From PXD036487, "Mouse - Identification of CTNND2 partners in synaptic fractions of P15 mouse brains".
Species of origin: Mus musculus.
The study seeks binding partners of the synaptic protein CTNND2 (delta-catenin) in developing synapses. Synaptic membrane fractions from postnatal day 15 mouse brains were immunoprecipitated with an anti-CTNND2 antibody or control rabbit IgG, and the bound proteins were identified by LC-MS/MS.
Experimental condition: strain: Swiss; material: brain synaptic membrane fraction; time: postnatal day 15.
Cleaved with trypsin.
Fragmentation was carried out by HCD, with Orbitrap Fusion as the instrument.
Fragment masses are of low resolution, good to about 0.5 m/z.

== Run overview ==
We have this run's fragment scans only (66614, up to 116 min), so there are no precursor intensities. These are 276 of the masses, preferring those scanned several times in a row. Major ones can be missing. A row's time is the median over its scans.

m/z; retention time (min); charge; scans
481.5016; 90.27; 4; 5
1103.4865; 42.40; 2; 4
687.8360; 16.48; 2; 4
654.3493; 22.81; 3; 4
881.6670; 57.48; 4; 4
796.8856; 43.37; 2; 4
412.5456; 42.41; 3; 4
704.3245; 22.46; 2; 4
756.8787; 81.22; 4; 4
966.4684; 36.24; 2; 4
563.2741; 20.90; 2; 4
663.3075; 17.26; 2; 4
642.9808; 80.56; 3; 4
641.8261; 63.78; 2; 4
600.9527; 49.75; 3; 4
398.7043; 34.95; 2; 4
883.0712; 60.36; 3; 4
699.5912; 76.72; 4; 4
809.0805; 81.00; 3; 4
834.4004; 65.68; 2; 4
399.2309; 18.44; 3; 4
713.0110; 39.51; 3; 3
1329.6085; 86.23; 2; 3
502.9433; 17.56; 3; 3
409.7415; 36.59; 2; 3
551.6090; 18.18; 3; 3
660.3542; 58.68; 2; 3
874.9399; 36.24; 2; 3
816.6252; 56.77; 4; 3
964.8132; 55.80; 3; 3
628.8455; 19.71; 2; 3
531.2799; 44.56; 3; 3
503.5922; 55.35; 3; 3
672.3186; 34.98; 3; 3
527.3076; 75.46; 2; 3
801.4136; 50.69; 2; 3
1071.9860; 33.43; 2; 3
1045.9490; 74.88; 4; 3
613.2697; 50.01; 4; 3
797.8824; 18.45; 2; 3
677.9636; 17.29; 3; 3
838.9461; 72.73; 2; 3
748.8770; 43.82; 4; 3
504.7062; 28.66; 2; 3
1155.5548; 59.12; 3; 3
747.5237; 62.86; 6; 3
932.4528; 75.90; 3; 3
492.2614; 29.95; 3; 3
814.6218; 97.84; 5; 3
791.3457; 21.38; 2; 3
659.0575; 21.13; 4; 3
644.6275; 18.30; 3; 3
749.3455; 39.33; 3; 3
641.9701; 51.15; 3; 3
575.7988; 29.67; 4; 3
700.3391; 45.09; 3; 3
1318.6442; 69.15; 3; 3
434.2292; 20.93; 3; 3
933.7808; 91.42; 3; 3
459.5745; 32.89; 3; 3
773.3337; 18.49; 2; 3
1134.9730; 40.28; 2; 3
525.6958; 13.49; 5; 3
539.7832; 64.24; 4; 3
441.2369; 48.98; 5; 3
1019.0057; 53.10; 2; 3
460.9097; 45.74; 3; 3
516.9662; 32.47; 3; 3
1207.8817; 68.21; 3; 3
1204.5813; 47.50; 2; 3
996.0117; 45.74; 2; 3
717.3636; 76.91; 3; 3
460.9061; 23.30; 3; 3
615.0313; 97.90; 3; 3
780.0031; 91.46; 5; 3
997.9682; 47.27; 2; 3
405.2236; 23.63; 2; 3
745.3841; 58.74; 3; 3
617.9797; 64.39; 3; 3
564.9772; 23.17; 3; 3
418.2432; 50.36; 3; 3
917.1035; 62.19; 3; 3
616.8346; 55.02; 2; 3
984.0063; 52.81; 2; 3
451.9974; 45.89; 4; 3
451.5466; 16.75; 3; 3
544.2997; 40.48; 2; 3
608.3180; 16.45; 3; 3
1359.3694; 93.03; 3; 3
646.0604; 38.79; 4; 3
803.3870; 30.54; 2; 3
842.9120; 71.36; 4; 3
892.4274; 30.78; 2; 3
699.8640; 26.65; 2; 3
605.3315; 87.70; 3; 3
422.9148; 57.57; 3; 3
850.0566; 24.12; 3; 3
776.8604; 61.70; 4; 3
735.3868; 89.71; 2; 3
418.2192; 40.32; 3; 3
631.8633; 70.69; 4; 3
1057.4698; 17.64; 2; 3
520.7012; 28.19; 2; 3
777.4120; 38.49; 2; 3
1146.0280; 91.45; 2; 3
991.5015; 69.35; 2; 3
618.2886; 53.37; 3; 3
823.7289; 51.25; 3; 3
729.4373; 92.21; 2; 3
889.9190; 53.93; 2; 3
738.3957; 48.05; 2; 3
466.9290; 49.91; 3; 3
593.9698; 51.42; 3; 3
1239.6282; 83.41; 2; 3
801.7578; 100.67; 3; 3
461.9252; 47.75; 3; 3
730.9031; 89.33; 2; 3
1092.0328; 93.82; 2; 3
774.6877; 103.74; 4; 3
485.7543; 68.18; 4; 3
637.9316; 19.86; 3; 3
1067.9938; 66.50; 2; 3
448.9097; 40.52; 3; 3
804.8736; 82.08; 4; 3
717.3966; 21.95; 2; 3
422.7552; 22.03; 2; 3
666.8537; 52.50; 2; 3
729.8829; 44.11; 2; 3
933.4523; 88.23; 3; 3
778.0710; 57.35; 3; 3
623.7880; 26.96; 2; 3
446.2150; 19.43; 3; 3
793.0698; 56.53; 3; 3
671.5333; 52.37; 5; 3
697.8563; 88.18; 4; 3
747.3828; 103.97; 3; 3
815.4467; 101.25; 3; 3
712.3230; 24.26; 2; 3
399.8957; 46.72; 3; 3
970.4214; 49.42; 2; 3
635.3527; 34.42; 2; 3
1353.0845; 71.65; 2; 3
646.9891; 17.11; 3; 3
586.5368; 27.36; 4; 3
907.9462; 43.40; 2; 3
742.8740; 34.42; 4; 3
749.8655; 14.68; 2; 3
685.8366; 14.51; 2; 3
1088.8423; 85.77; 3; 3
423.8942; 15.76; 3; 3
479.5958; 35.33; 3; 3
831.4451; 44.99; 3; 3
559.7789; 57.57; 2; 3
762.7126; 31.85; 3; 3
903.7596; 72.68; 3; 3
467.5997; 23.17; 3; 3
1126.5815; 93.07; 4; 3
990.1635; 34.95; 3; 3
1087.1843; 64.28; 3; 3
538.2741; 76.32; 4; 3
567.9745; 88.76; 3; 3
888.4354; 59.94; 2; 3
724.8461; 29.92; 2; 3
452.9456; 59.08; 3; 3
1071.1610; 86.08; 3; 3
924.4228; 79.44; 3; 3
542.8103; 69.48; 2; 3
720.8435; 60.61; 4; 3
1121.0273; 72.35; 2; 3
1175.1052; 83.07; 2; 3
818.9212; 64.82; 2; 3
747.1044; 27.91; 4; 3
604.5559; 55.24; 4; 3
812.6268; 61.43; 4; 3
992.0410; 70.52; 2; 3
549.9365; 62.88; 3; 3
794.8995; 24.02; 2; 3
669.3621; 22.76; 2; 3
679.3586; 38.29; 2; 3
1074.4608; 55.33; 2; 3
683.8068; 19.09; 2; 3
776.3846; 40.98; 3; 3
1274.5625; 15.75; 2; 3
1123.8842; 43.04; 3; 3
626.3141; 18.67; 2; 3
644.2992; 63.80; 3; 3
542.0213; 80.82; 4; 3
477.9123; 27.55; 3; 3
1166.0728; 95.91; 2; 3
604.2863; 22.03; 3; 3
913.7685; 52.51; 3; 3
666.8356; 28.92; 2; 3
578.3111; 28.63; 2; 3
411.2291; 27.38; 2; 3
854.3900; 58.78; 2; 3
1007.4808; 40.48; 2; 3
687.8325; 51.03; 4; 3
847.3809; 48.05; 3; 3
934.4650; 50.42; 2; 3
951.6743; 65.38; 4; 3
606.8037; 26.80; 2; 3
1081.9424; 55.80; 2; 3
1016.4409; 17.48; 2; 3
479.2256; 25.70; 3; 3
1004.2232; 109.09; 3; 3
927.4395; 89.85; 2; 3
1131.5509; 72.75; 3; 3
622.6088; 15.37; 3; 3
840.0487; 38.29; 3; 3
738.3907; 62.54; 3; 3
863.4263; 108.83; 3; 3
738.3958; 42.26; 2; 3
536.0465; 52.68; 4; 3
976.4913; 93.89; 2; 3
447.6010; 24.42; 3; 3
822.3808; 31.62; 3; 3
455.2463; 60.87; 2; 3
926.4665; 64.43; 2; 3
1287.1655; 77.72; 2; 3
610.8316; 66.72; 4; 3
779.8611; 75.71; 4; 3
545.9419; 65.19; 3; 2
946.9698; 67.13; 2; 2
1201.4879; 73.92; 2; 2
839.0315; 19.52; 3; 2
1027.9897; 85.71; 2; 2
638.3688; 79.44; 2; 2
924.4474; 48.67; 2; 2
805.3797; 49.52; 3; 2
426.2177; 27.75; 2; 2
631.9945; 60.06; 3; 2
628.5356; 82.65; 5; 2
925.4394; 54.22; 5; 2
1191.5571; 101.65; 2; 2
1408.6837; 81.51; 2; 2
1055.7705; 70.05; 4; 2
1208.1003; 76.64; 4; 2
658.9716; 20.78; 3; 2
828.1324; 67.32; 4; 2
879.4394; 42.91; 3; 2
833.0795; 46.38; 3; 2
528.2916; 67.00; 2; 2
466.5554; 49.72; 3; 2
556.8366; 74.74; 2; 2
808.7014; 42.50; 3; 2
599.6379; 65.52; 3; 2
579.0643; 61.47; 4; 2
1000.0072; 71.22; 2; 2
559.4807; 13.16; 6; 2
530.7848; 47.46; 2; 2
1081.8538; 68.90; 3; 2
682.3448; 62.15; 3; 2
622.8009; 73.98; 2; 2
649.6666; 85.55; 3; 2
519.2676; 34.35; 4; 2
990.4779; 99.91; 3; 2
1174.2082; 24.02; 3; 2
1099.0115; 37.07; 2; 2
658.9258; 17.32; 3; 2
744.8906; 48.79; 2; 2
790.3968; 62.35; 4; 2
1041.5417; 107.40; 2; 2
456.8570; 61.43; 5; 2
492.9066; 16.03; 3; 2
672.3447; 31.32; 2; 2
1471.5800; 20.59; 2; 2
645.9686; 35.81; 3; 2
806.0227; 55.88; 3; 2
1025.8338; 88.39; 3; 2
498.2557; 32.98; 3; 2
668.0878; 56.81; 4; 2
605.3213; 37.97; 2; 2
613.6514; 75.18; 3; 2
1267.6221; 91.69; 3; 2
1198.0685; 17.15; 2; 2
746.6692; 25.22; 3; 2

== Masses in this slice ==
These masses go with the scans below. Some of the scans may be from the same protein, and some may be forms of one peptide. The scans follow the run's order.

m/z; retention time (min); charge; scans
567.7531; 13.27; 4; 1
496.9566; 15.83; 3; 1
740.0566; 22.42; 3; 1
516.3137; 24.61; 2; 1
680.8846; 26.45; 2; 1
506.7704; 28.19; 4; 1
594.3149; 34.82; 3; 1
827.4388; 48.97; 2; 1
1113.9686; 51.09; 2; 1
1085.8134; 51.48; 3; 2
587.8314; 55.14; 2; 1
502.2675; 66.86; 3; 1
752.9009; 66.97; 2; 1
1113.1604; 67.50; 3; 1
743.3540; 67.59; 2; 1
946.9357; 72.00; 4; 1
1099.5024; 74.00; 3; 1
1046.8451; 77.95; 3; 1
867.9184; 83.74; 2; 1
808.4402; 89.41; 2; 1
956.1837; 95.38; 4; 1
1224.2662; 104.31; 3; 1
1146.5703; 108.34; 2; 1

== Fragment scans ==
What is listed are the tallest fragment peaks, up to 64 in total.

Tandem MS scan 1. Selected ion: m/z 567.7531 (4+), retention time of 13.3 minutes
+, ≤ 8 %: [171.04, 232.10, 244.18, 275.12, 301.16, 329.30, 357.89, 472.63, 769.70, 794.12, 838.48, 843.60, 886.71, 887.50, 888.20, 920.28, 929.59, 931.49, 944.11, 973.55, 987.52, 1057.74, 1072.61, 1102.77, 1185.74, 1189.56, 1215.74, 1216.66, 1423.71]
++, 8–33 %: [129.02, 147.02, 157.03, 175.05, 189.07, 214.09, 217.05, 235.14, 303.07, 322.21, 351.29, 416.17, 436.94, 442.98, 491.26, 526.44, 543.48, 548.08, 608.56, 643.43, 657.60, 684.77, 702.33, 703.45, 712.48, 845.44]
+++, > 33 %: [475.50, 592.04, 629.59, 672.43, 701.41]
Candidate: SEGGVYHDPHSDDGTAPKENR
Estimated confidence: 0.99
Source protein: Cyclin-dependent kinase-like 5 (Cdkl5, Q3UTQ8)
Peak identities: 175.05 -> y1 | 643.43 -> y5 | 322.21 -> y5++ | 357.89 -> y6++ | 987.52 -> y9 | 1102.77 -> y10 | 1189.56 -> y11 | 442.98 -> y12+++ | 1423.71 -> y13 | 475.50 -> y13+++ | 838.48 -> y15++ | 920.28 -> y16++ | 684.77 -> y19+++ | 217.05 -> b2 | 845.44 -> b8 | 189.07 -> a2 | 436.94 -> y8++ or y12-H2O+++ | 712.48 -> y13++ or b7-H2O

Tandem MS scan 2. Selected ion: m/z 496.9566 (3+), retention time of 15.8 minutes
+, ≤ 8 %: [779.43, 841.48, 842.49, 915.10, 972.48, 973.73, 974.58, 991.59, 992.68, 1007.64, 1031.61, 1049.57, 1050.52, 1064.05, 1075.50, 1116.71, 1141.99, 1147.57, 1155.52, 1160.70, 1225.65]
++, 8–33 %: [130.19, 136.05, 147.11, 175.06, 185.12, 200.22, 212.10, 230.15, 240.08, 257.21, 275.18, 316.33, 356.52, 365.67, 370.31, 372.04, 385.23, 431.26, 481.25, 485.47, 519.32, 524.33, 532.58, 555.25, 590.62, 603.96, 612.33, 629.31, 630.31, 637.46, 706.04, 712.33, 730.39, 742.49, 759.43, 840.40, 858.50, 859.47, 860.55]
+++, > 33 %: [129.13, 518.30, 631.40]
Candidate: KQQLMTQISGVKK
Estimated confidence: 0.99
Source protein: Phosphodiesterase (Pde4b, B1AWC9)
Peak identities: 147.11 -> y1 | 275.18 -> y2 | 431.26 -> y4 | 518.30 -> y5 | 631.40 -> y6 | 316.33 -> y6++ | 759.43 -> y7 | 860.55 -> y8 | 991.59 -> y9 | 385.23 -> b3 | 629.31 -> b5 | 730.39 -> b6 | 365.67 -> b6++ | 858.50 -> b7 | 842.49 -> y8-H2O | 240.08 -> b2-NH3 | 481.25 -> b4-NH3 | 612.33 -> b5-NH3 | 712.33 -> b6-H2O | 840.40 -> b7-H2O | 129.13 -> y1-H2O or b2++ | 257.21 -> b2 or y2-H2O | 519.32 -> y5 isotope | 630.31 -> b5 isotope | 841.48 -> b7-H2O isotope | 859.47 -> b7 isotope | 992.68 -> y9 isotope

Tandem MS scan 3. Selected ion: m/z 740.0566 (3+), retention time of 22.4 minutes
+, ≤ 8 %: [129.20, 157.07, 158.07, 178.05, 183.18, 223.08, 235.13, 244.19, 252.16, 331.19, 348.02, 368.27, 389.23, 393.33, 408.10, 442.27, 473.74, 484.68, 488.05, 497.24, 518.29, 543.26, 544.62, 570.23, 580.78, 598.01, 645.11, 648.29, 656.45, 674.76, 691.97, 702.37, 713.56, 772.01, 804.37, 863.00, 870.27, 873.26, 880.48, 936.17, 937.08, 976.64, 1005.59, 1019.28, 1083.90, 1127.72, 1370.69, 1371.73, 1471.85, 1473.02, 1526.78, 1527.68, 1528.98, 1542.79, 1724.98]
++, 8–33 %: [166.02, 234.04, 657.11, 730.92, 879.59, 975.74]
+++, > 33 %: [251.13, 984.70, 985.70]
Candidate: IHPLSQATGGSSNIRQEPTPK
Estimated confidence: 0.99
Source protein: Cyclin-dependent kinase-like 5 (Cdkl5, Q3UTQ8)
Peak identities: 244.19 -> y2 | 442.27 -> y4 | 1370.69 -> y13 | 1471.85 -> y14 | 1542.79 -> y15 | 772.01 -> y15++ | 879.59 -> y17++ | 936.17 -> y18++ | 984.70 -> y19++ | 251.13 -> b2 | 129.20 -> y1-H2O | 975.74 -> y19-H2O++ | 166.02 -> b3-H2O++ | 223.08 -> a2 | 234.04 -> b2-NH3 or y6+++ | 657.11 -> y19+++ or y12++ | 1473.02 -> y14 isotope

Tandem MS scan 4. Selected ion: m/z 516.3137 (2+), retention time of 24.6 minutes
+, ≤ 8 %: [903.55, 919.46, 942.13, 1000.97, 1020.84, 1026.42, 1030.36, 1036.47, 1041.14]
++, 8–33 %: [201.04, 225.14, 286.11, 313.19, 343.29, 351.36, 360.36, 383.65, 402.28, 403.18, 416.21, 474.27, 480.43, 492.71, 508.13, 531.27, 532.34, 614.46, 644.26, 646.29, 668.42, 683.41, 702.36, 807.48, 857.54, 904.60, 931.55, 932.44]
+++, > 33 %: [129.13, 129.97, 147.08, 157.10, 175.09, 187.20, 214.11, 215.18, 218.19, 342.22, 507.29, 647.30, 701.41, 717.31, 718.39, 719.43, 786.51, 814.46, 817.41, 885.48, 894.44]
Candidate: RGLSSLSLAK
Estimated confidence: 0.99
Source protein: Rho guanine nucleotide exchange factor 2 (Arhgef2, Q60875)
Peak identities: 147.08 -> y1 | 218.19 -> y2 | 531.27 -> y5 | 214.11 -> b2 | 614.46 -> b6 | 701.41 -> b7 | 351.36 -> b7++ | 814.46 -> b8 | 885.48 -> b9 | 201.04 -> y2-NH3 | 313.19 -> y3-H2O | 683.41 -> b7-H2O | 129.13 -> a1 | 857.54 -> y9-H2O or a9 | 507.29 -> precursor-H2O++ | 702.36 -> b7 isotope

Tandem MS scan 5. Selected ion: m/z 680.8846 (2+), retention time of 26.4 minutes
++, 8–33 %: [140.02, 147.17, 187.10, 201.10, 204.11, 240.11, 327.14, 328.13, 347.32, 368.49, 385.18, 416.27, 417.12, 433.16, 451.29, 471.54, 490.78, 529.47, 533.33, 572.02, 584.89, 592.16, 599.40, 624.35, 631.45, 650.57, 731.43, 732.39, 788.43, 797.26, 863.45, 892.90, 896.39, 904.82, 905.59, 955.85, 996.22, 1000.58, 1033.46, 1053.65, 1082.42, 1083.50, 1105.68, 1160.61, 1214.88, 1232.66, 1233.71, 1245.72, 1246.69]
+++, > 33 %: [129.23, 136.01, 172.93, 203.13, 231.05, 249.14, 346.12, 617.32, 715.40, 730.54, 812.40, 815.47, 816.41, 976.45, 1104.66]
Compared with scan 2, this peptide measures about 128.09 Da lighter. The peaks in common include that scan's b3, b6 and y1. Shifted by that mass: that scan's y7 to 631.45 (y6 here), y8 to 732.39 (y7 here), y9 to 863.45 (y8 here).
Candidate: KQQLMTQISGVK
Estimated confidence: 0.98
Source protein: Phosphodiesterase (Pde4b, B1AWC9)
Peak identities: 147.17 -> y1 | 631.45 -> y6 | 732.39 -> y7 | 863.45 -> y8 | 976.45 -> y9 | 1104.66 -> y10 | 1232.66 -> y11 | 617.32 -> y11++ | 385.18 -> b3 | 730.54 -> b6 | 129.23 -> y1-H2O | 240.11 -> b2-NH3 | 1105.68 -> y10 isotope

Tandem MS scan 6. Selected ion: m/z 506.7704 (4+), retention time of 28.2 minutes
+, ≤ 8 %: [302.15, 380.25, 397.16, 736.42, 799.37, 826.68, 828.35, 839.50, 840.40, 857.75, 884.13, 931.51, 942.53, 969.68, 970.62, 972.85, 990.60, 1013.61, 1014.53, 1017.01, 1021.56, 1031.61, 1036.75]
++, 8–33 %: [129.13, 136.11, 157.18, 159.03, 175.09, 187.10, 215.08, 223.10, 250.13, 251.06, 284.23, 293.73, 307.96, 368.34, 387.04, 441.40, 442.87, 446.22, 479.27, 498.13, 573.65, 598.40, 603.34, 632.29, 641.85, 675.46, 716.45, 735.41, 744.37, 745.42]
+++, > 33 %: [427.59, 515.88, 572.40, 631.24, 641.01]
Candidate: SRSDNALHLASEREVIAR
Estimated confidence: 0.90
Source protein: Prickle-like protein 2 (Prickle2, Q80Y24)
Peak identities: 175.09 -> y1 | 515.88 -> y9++ | 572.40 -> y10++ | 641.01 -> y11++ | 427.59 -> y11+++ | 446.22 -> b4 | 631.24 -> b6 | 744.37 -> b7 | 498.13 -> b9++ | 942.53 -> y8-NH3 | 1013.61 -> y9-NH3 | 603.34 -> a6 | 716.45 -> a7 | 157.18 -> y1-H2O or b3-H2O++ | 441.40 -> b8++ or y4-NH3 | 632.29 -> b6 isotope | 745.42 -> b7 isotope | 1014.53 -> y9-NH3 isotope

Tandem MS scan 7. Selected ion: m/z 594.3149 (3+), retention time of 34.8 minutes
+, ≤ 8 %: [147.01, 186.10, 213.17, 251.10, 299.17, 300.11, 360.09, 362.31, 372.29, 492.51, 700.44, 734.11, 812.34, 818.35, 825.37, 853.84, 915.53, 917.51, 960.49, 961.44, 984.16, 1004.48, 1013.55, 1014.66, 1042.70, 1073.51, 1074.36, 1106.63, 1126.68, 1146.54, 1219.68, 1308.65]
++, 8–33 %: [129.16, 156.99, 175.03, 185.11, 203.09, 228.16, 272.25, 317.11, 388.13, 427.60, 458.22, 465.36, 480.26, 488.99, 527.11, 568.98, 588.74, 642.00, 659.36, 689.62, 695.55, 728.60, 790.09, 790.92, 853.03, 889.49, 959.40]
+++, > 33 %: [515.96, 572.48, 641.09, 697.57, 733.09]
Relative to scan 6, this peptide measures about 243.13 Da lighter. Shared peaks include scan 6's y1, y9++, y10++ and y11++. Moved by the same mass: that scan's b4 to 203.09 (b2 here), b6 to 388.13 (b4 here).
Candidate: SDNALHLASEREVIAR
Estimated confidence: 0.99
Source protein: Prickle-like protein 2 (Prickle2, Q80Y24)
Peak identities: 175.03 -> y1 | 458.22 -> y4 | 372.29 -> y6++ | 959.40 -> y8 | 480.26 -> y8++ | 515.96 -> y9++ | 572.48 -> y10++ | 641.09 -> y11++ | 697.57 -> y12++ | 465.36 -> y12+++ | 733.09 -> y13++ | 488.99 -> y13+++ | 790.09 -> y14++ | 527.11 -> y14+++ | 203.09 -> b2 | 317.11 -> b3 | 388.13 -> b4 | 156.99 -> y1-H2O | 228.16 -> y2-H2O | 1013.55 -> y9-NH3 | 185.11 -> b2-H2O | 299.17 -> b3-H2O | 300.11 -> b3-NH3 | 360.09 -> a4 | 960.49 -> y8 isotope | 1014.66 -> y9-NH3 isotope

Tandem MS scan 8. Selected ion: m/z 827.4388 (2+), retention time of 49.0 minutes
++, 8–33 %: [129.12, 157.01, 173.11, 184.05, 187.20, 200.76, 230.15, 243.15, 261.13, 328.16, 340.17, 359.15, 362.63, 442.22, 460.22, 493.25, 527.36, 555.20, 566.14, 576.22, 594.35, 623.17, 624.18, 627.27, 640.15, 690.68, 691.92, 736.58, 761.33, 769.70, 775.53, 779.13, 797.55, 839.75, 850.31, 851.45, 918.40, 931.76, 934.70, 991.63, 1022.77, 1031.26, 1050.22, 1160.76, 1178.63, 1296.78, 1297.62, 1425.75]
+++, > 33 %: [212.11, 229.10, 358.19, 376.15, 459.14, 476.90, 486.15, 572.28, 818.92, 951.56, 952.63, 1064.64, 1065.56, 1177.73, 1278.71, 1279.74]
Candidate: NNFTLLTNLHGAPNK
Estimated confidence: 0.99
Source protein: Phosphodiesterase (Pde4b, B1AWC9)
Peak identities: 261.13 -> y2 | 358.19 -> y3 | 486.15 -> y5 | 623.17 -> y6 | 736.58 -> y7 | 850.31 -> y8 | 951.56 -> y9 | 1064.64 -> y10 | 1177.73 -> y11 | 1278.71 -> y12 | 1425.75 -> y13 | 229.10 -> b2 | 376.15 -> b3 | 918.40 -> b8 | 1296.78 -> b12 | 129.12 -> y1-H2O | 243.15 -> y2-H2O | 340.17 -> y3-H2O | 212.11 -> b2-NH3 | 459.14 -> b4-H2O | 572.28 -> b5-H2O | 624.18 -> y6 isotope | 952.63 -> y9 isotope | 1065.56 -> y10 isotope | 1178.63 -> y11 isotope | 1279.74 -> y12 isotope

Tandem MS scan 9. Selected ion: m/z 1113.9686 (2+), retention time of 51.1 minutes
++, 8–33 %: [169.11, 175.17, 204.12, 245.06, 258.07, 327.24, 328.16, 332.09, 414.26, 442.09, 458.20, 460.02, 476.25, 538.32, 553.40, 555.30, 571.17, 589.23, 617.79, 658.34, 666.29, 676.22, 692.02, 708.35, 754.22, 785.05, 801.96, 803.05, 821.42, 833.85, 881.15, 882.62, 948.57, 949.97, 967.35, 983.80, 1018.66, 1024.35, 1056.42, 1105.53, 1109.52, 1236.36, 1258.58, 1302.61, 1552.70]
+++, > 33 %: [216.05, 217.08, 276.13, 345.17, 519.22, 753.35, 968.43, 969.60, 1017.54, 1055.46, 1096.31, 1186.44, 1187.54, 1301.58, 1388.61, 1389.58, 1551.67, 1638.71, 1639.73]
Candidate: LMSQESYSDMSSQSFNETR
Estimated confidence: 0.99
Source protein: Prickle-like protein 2 (Prickle2, Q80Y24)
Peak identities: 175.17 -> y1 | 276.13 -> y2 | 519.22 -> y4 | 666.29 -> y5 | 753.35 -> y6 | 968.43 -> y8 | 1055.46 -> y9 | 1186.44 -> y10 | 1301.58 -> y11 | 1388.61 -> y12 | 1551.67 -> y13 | 1638.71 -> y14 | 948.57 -> y16++ | 245.06 -> b2 | 332.09 -> b3 | 589.23 -> b5 | 676.22 -> b6 | 258.07 -> y2-H2O | 442.09 -> b4-H2O | 571.17 -> b5-H2O | 658.34 -> b6-H2O | 821.42 -> b7-H2O | 1024.35 -> b9-NH3 | 217.08 -> a2 | 754.22 -> y6 isotope | 969.60 -> y8 isotope | 1056.42 -> y9 isotope | 1187.54 -> y10 isotope | 1302.61 -> y11 isotope | 1389.58 -> y12 isotope | 1552.70 -> y13 isotope | 1639.73 -> y14 isotope

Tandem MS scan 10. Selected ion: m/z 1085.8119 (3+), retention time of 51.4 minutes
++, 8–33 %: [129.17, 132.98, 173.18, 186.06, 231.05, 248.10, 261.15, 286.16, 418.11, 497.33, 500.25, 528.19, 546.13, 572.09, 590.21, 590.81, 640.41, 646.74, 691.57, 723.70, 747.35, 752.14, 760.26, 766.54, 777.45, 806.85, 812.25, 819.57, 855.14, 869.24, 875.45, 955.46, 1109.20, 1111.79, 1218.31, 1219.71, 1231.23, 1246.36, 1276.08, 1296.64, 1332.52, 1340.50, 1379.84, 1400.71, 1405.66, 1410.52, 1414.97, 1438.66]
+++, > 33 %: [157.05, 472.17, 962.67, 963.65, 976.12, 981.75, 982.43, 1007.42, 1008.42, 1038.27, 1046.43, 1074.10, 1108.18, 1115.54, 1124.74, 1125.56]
Candidate: SLDRPAKDSEGSSDSDADELATPYSNQGLDN picked at isotope +1
Estimated confidence: 0.90
Source protein: Ecotropic viral integration site 5 like (Evi5l, H3BKQ3)
Peak identities: 132.98 -> y1 | 248.10 -> y2 | 418.11 -> y4 | 546.13 -> y5 | 747.35 -> y7 | 1007.42 -> y9 | 1108.18 -> y10 | 472.17 -> b4 | 640.41 -> b6 | 723.70 -> b14++ | 981.75 -> b19++ | 1038.27 -> b20++ | 1074.10 -> b21++ | 1124.74 -> b22++ | 231.05 -> y2-NH3 | 528.19 -> y5-H2O | 1115.54 -> b22-H2O++ | 1438.66 -> b28-H2O++ | 173.18 -> a2 | 1008.42 -> y9 isotope | 1109.20 -> y10 isotope

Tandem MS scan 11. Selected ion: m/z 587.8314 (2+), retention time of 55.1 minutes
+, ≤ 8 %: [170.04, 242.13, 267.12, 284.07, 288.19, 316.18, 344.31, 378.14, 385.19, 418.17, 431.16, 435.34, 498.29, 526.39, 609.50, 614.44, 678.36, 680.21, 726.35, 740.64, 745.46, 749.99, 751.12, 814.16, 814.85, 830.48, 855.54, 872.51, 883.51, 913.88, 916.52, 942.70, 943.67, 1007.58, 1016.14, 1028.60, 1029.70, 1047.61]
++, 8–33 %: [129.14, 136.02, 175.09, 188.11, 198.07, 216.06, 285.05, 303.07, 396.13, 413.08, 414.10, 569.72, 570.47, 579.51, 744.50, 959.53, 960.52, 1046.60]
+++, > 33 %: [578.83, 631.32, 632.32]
Candidate: QSSQIPVFIR
Estimated confidence: 0.99
Source protein: Cadherin-9 (Cdh9, P70407)
Peak identities: 175.09 -> y1 | 288.19 -> y2 | 435.34 -> y3 | 631.32 -> y5 | 316.18 -> y5++ | 744.50 -> y6 | 872.51 -> y7 | 959.53 -> y8 | 1046.60 -> y9 | 216.06 -> b2 | 303.07 -> b3 | 431.16 -> b4 | 418.17 -> y3-NH3 | 855.54 -> y7-NH3 | 1028.60 -> y9-H2O | 198.07 -> b2-H2O | 285.05 -> b3-H2O | 413.08 -> b4-H2O | 414.10 -> b4-NH3 | 188.11 -> a2 | 578.83 -> precursor-H2O++ | 632.32 -> y5 isotope | 745.46 -> y6 isotope | 960.52 -> y8 isotope | 1047.61 -> y9 isotope

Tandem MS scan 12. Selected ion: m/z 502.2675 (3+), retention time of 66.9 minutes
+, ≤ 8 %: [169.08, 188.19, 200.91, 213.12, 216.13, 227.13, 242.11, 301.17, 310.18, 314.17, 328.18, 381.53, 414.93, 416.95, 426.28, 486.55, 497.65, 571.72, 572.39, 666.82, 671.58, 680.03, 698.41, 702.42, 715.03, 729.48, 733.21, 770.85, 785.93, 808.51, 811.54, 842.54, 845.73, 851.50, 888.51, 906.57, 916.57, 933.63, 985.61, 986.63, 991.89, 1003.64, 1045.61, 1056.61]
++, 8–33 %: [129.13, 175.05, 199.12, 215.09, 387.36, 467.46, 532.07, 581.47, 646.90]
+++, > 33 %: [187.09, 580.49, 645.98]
Candidate: DVMPETIFQIRR
Estimated confidence: 0.99
Source protein: Cadherin-9 (Cdh9, P70407)
Peak identities: 175.05 -> y1 | 416.95 -> y6++ | 532.07 -> y8++ | 580.49 -> y9++ | 387.36 -> y9+++ | 645.98 -> y10++ | 215.09 -> b2 | 314.17 -> y2-NH3 | 702.42 -> y5-NH3 | 1045.61 -> y8-NH3 | 187.09 -> a2 | 467.46 -> y7++ or b8++

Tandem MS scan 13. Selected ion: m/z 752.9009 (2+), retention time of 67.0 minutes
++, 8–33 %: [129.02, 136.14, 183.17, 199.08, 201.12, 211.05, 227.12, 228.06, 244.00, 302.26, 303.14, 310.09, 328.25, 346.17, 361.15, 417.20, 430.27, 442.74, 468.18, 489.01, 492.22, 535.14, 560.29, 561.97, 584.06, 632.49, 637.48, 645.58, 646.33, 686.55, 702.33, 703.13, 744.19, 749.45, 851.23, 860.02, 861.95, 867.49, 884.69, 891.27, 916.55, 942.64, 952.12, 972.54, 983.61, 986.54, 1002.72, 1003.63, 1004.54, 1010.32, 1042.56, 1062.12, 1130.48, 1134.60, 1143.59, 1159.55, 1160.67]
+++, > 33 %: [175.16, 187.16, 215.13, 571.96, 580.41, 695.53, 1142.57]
Same neutral mass as scan 12, in a different charge state and at about the same time. Recurring here: scan 12's b2, y1, y9++ and y10++.
Candidate: DVMPETIFQIRR
Estimated confidence: 0.99
Source protein: Cadherin-9 (Cdh9, P70407)
Peak identities: 175.16 -> y1 | 1159.55 -> y9 | 580.41 -> y9++ | 646.33 -> y10++ | 695.53 -> y11++ | 215.13 -> b2 | 346.17 -> b3 | 571.96 -> b5 | 702.33 -> y5-NH3 | 1142.57 -> y9-NH3 | 187.16 -> a2 | 744.19 -> precursor-H2O++ | 1143.59 -> y9-NH3 isotope | 1160.67 -> y9 isotope

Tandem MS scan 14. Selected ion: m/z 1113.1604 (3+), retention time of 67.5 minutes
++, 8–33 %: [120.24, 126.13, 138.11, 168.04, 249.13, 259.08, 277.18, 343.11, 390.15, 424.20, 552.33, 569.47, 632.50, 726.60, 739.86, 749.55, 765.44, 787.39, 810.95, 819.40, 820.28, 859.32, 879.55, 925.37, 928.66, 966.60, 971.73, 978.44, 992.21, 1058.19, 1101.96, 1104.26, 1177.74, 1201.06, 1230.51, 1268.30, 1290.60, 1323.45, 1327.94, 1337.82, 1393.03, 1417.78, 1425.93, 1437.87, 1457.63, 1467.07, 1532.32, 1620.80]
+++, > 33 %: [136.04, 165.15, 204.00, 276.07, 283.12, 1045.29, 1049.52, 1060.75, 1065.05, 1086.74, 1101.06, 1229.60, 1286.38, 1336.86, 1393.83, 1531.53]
Candidate: FQFELTLEEEDSEGPEKEGEGHSYFSSTK picked at isotope +1
Estimated confidence: 0.90
Source protein: Phosphodiesterase (Pde4b, B1AWC9)
Peak identities: 168.04 -> y3++ | 819.40 -> y7 | 978.44 -> y18++ | 1229.60 -> y22++ | 1286.38 -> y23++ | 1336.86 -> y24++ | 1393.03 -> y25++ | 1457.63 -> y26++ | 1531.53 -> y27++ | 276.07 -> b2 | 552.33 -> b4 | 879.55 -> b7 | 259.08 -> b2-NH3 | 569.47 -> y5 or b9++ | 136.04 -> imm(Y)

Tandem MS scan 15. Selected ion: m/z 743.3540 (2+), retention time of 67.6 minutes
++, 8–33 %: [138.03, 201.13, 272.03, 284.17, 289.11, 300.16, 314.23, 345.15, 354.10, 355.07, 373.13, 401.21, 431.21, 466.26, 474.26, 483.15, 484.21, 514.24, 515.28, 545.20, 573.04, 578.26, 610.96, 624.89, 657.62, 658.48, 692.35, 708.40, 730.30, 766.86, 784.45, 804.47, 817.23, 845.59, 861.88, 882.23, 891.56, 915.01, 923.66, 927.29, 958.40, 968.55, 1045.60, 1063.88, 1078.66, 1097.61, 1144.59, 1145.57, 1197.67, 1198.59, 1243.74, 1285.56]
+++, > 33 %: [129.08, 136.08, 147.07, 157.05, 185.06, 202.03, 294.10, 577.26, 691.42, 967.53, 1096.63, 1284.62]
Candidate: SNSTEYLNPWFK
Estimated confidence: 0.99
Source protein: Isoform 8 of Disintegrin and metalloproteinase domain-containing protein 22 (Adam22, Q9R1V6-10) (or a close relative)
Peak identities: 147.07 -> y1 | 294.10 -> y2 | 577.26 -> y4 | 691.42 -> y5 | 804.47 -> y6 | 967.53 -> y7 | 1096.63 -> y8 | 1197.67 -> y9 | 1284.62 -> y10 | 202.03 -> b2 | 289.11 -> b3 | 129.08 -> y1-H2O | 185.06 -> b2-NH3 | 272.03 -> b3-NH3 | 373.13 -> b4-NH3 | 136.08 -> imm(Y) | 578.26 -> y4 isotope | 692.35 -> y5 isotope | 968.55 -> y7 isotope | 1097.61 -> y8 isotope | 1285.56 -> y10 isotope

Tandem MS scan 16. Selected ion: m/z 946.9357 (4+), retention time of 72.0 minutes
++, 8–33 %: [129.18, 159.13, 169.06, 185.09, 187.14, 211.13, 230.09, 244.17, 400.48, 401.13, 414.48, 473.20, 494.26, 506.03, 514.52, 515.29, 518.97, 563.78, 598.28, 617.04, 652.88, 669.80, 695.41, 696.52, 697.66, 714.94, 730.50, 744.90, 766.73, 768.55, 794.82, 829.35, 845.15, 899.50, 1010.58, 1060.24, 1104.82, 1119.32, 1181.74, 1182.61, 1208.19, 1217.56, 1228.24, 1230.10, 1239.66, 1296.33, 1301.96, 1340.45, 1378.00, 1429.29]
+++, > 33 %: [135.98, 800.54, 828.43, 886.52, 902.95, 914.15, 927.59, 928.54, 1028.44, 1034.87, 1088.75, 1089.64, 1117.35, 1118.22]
Candidate: DDVRDNIVTYNDEGGGEEDTQAFDIGTLRNPEAR picked at isotope +3
Estimated confidence: 0.65
Lower-ranked matches: DDVRDNIVTYNDEGGGEEDTQ[Deamidated]AFDIGTLRNPEAR picked at isotope +2 (prob. 0.15); DDVRDNIVTYNDEGGGEEDTQAFDIGTLRN[Deamidated]PEAR picked at isotope +2 (prob. 0.10)
Source protein: Cadherin-9 (Cdh9, P70407)
Peak identities for the leading candidate: 563.78 -> y10++ | 730.50 -> y13++ | 845.15 -> y15++ | 1060.24 -> y19++ | 1088.75 -> y20++ | 1117.35 -> y21++ | 1181.74 -> y22++ | 1296.33 -> y24++ | 1378.00 -> y25++ | 828.43 -> b7 | 927.59 -> b8 | 1028.44 -> b9 | 1230.10 -> y23-H2O++ | 1010.58 -> b9-H2O | 899.50 -> a8 | 135.98 -> imm(Y) | 928.54 -> b8 isotope

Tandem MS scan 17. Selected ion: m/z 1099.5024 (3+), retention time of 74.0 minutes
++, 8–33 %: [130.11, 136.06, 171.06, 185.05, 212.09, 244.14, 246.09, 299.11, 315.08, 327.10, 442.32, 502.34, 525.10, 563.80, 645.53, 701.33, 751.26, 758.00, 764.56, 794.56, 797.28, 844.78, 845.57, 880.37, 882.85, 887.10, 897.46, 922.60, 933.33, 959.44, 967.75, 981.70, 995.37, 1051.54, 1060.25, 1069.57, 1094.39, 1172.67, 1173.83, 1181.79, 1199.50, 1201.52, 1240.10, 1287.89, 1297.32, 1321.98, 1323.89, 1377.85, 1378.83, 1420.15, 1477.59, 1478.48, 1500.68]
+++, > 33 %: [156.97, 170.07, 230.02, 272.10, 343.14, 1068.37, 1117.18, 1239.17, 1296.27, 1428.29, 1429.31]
Candidate: DNIVTYNDEGGGEEDTQAFDIGTLRNPEAR
Estimated confidence: 0.90
Source protein: Cadherin-9 (Cdh9, P70407)
Peak identities: 246.09 -> y2 | 794.56 -> y14++ | 844.78 -> y15++ | 1060.25 -> y19++ | 1117.18 -> y21++ | 1181.79 -> y22++ | 1239.17 -> y23++ | 1296.27 -> y24++ | 1377.85 -> y25++ | 1428.29 -> y26++ | 1477.59 -> y27++ | 230.02 -> b2 | 343.14 -> b3 | 442.32 -> b4 | 272.10 -> b5++ | 156.97 -> y1-H2O | 1172.67 -> y22-H2O++ | 212.09 -> b2-H2O | 315.08 -> a3 | 563.80 -> y15+++ or y10++ | 136.06 -> imm(Y)

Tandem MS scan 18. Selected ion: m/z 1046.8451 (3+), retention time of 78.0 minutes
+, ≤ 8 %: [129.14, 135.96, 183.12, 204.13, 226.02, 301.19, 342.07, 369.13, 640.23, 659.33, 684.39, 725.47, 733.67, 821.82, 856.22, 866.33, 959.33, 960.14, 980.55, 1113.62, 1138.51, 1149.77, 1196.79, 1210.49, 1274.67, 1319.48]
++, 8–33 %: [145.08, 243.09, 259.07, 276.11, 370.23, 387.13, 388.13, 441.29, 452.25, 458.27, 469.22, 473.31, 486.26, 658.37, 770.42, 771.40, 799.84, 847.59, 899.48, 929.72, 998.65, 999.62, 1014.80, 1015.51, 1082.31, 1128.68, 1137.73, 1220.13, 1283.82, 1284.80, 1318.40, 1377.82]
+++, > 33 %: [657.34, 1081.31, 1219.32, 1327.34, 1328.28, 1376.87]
Candidate: SGNQVSEYISNTFLDKQNDVEIPSPTQK
Estimated confidence: 0.99
Source protein: Phosphodiesterase (Pde4b, B1AWC9)
Peak identities: 473.31 -> y4 | 657.34 -> y6 | 770.42 -> y7 | 899.48 -> y8 | 998.65 -> y9 | 1113.62 -> y10 | 799.84 -> y14++ | 1081.31 -> y19++ | 1137.73 -> y20++ | 1219.32 -> y21++ | 1283.82 -> y22++ | 1327.34 -> y23++ | 1376.87 -> y24++ | 145.08 -> b2 | 259.07 -> b3 | 387.13 -> b4 | 486.26 -> b5 | 640.23 -> y6-NH3 | 847.59 -> y15-H2O++ | 1128.68 -> y20-H2O++ | 1274.67 -> y22-H2O++ | 369.13 -> b4-H2O | 469.22 -> b5-NH3 | 684.39 -> b7-H2O | 458.27 -> a5 | 135.96 -> imm(Y) | 388.13 -> b4 isotope | 658.37 -> y6 isotope | 771.40 -> y7 isotope | 999.62 -> y9 isotope

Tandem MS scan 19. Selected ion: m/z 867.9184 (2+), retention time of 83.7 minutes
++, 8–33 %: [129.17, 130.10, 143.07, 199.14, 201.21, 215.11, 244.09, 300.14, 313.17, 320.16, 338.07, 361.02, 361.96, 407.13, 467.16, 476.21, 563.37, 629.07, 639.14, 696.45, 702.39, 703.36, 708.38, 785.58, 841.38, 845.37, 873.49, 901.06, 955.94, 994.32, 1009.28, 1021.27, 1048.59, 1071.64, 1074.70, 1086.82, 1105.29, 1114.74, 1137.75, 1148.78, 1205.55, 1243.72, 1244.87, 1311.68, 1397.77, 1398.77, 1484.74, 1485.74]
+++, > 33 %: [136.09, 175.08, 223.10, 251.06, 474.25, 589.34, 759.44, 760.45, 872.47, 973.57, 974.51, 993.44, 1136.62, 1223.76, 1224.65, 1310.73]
Candidate: SYSSSSYTLGIDLWR
Estimated confidence: 0.99
Source protein: Phosphodiesterase (Pde4b, B1AWC9)
Peak identities: 175.08 -> y1 | 474.25 -> y3 | 589.34 -> y4 | 702.39 -> y5 | 759.44 -> y6 | 872.47 -> y7 | 973.57 -> y8 | 1136.62 -> y9 | 1223.76 -> y10 | 1310.73 -> y11 | 1397.77 -> y12 | 1484.74 -> y13 | 251.06 -> b2 | 338.07 -> b3 | 320.16 -> b3-H2O | 407.13 -> b4-H2O | 845.37 -> b8-H2O | 223.10 -> a2 | 136.09 -> imm(Y) | 760.45 -> y6 isotope | 873.49 -> y7 isotope | 974.51 -> y8 isotope | 1137.75 -> y9 isotope | 1224.65 -> y10 isotope | 1311.68 -> y11 isotope | 1398.77 -> y12 isotope | 1485.74 -> y13 isotope

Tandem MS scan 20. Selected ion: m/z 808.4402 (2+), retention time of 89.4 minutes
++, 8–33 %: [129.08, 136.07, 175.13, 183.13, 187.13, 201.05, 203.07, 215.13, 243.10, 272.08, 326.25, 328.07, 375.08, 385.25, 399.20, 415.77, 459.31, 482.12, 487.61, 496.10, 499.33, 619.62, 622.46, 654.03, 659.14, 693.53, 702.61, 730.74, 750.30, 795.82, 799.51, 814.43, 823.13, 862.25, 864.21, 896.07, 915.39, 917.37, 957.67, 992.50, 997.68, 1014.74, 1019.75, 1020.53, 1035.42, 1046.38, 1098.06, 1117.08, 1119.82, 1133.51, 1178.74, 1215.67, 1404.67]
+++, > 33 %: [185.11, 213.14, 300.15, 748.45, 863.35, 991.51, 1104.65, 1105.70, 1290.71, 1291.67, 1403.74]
Candidate: LVLGELQDELMTVR
Estimated confidence: 0.99
Source protein: Ecotropic viral integration site 5 like (Evi5l, H3BKQ3)
Peak identities: 175.13 -> y1 | 748.45 -> y6 | 863.35 -> y7 | 991.51 -> y8 | 1104.65 -> y9 | 1290.71 -> y11 | 1403.74 -> y12 | 702.61 -> y12++ | 213.14 -> b2 | 326.25 -> b3 | 997.68 -> b9 | 1215.67 -> y10-H2O | 693.53 -> y12-H2O++ | 185.11 -> a2 | 799.51 -> precursor-H2O++ | 992.50 -> y8 isotope | 1105.70 -> y9 isotope | 1291.67 -> y11 isotope | 1404.67 -> y12 isotope

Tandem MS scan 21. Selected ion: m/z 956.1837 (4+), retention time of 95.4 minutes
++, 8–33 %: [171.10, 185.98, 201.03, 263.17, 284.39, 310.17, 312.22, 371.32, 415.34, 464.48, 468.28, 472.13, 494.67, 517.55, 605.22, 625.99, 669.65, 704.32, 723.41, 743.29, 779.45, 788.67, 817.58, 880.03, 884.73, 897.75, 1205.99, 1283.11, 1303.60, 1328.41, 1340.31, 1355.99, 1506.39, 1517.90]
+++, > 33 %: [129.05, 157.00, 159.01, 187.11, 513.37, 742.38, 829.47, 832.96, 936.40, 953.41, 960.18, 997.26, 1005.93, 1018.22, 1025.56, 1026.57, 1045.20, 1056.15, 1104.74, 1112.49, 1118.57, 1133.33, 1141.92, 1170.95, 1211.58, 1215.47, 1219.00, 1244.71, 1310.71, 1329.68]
Candidate: LGQGEPTFMNSTVYHVPDVADMDCWPVSPEFGHR picked at isotope +3
Estimated confidence: 0.90
Source protein: tRNA (34-2'-O)-methyltransferase regulator WDR6 (Wdr6, Q99ME2)
Peak identities: 312.22 -> y2 | 742.38 -> y6 | 829.47 -> y7 | 415.34 -> y7++ | 1025.56 -> y9 | 513.37 -> y9++ | 1211.58 -> y10 | 997.26 -> y26+++ | 1112.49 -> y29+++ | 171.10 -> b2 | 468.28 -> b5-NH3 | 157.00 -> y1-H2O or y2++ | 159.01 -> imm(W) | 743.29 -> y6 isotope | 1026.57 -> y9 isotope

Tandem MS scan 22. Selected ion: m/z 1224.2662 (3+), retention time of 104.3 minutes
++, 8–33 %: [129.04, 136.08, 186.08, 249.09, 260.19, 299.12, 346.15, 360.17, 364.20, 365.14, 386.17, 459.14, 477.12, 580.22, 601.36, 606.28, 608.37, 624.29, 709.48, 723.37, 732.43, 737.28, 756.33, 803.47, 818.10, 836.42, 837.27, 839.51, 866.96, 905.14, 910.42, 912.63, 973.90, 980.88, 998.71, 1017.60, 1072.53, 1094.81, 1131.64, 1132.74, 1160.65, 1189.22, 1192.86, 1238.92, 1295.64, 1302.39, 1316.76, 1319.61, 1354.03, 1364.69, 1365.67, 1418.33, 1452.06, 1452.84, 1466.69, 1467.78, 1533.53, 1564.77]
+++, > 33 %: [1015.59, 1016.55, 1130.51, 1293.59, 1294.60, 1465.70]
Candidate: LSYLMEVDEDVKEGSIIGQVTAYDPDAMNNIIK
Estimated confidence: 0.99
Source protein: Cadherin-9 (Cdh9, P70407)
Peak identities: 260.19 -> y2 | 601.36 -> y5 | 732.43 -> y6 | 803.47 -> y7 | 1015.59 -> y9 | 1130.51 -> y10 | 1293.59 -> y11 | 1364.69 -> y12 | 1465.70 -> y13 | 1564.77 -> y14 | 1189.22 -> y22++ | 1238.92 -> y23++ | 1418.33 -> y26++ | 364.20 -> b3 | 608.37 -> b5 | 737.28 -> b6 | 836.42 -> b7 | 905.14 -> b16++ | 129.04 -> y1-H2O | 346.15 -> b3-H2O | 1319.61 -> b24-H2O++ | 136.08 -> imm(Y) | 1016.55 -> y9 isotope | 1131.64 -> y10 isotope | 1365.67 -> y12 isotope | 1466.69 -> y13 isotope

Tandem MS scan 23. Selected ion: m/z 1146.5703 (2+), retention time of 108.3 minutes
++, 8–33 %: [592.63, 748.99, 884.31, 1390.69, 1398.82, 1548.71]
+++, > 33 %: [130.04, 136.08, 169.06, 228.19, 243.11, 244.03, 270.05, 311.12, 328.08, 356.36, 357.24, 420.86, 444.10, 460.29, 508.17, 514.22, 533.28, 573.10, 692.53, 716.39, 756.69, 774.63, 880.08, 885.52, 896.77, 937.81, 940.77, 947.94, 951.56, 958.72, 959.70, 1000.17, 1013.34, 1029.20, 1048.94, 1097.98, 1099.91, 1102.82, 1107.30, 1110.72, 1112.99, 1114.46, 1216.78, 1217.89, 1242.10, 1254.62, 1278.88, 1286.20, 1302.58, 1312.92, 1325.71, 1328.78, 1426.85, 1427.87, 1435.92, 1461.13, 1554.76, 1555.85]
Candidate: ENLFSFQTATTTMQAISVFR
Estimated confidence: 0.99
Source protein: NMDA receptor synaptonuclear signaling and neuronal migration factor (Nsmf, Q99NF2)
Peak identities: 508.17 -> y4 | 692.53 -> y6 | 951.56 -> y8 | 1254.62 -> y11 | 1325.71 -> y12 | 1426.85 -> y13 | 1554.76 -> y14 | 357.24 -> b3 | 1427.87 -> y13 isotope

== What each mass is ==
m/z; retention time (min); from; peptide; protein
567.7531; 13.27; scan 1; SEGGVYHDPHSDDGTAPKENR; Cdkl5
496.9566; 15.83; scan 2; KQQLMTQISGVKK; Pde4b
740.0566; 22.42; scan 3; IHPLSQATGGSSNIRQEPTPK; Cdkl5
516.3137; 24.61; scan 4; RGLSSLSLAK; Arhgef2
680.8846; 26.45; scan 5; KQQLMTQISGVK; Pde4b
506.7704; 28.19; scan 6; SRSDNALHLASEREVIAR; Prickle2
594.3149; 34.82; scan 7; SDNALHLASEREVIAR; Prickle2
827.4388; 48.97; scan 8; NNFTLLTNLHGAPNK; Pde4b
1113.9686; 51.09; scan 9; LMSQESYSDMSSQSFNETR; Prickle2
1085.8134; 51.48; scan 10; SLDRPAKDSEGSSDSDADELATPYSNQGLDN picked at isotope +1; Evi5l
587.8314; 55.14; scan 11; QSSQIPVFIR; Cdh9
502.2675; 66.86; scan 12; DVMPETIFQIRR; Cdh9
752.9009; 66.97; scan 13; DVMPETIFQIRR; Cdh9
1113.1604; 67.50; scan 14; FQFELTLEEEDSEGPEKEGEGHSYFSSTK picked at isotope +1; Pde4b
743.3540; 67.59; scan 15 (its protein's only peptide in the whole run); SNSTEYLNPWFK; Adam22 (or a close relative) (rests on one peptide)
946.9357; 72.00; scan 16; DDVRDNIVTYNDEGGGEEDTQAFDIGTLRNPEAR picked at isotope +3 (uncertain); Cdh9
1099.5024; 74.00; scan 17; DNIVTYNDEGGGEEDTQAFDIGTLRNPEAR; Cdh9
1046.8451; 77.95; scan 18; SGNQVSEYISNTFLDKQNDVEIPSPTQK; Pde4b
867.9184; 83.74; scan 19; SYSSSSYTLGIDLWR; Pde4b
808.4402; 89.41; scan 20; LVLGELQDELMTVR; Evi5l
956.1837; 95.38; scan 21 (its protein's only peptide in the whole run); LGQGEPTFMNSTVYHVPDVADMDCWPVSPEFGHR picked at isotope +3; Wdr6 (rests on one peptide)
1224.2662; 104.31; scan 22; LSYLMEVDEDVKEGSIIGQVTAYDPDAMNNIIK; Cdh9
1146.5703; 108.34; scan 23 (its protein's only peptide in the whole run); ENLFSFQTATTTMQAISVFR; Nsmf (rests on one peptide)

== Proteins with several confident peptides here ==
- Scans 1 and 3: 2 peptides of Cyclin-dependent kinase-like 5 (Cdkl5, Q3UTQ8). These scans cover residues 681-701 and 876-896 of its 938 residues.
- Scans 2, 5, 8, 14, 18 and 19: 6 peptides of Phosphodiesterase (Pde4b, B1AWC9). These scans cover residues 27-41, 181-195, 267-294, 301-313 and 678-706 of its 736 residues.
- Scans 6, 7 and 9: 3 peptides of Prickle-like protein 2 (Prickle2, Q80Y24). These scans cover residues 477-495 and 694-711 of its 845 residues.
- Scans 10 and 20: 2 peptides of Ecotropic viral integration site 5 like (Evi5l, H3BKQ3). These scans cover residues 564-577 and 778-808 of its 808 residues.
- Scans 11, 12, 13, 16, 17 and 22: 5 peptides of Cadherin-9 (Cdh9, P70407). These scans cover residues 385-417, 467-476, 649-682 and 690-701 of its 786 residues.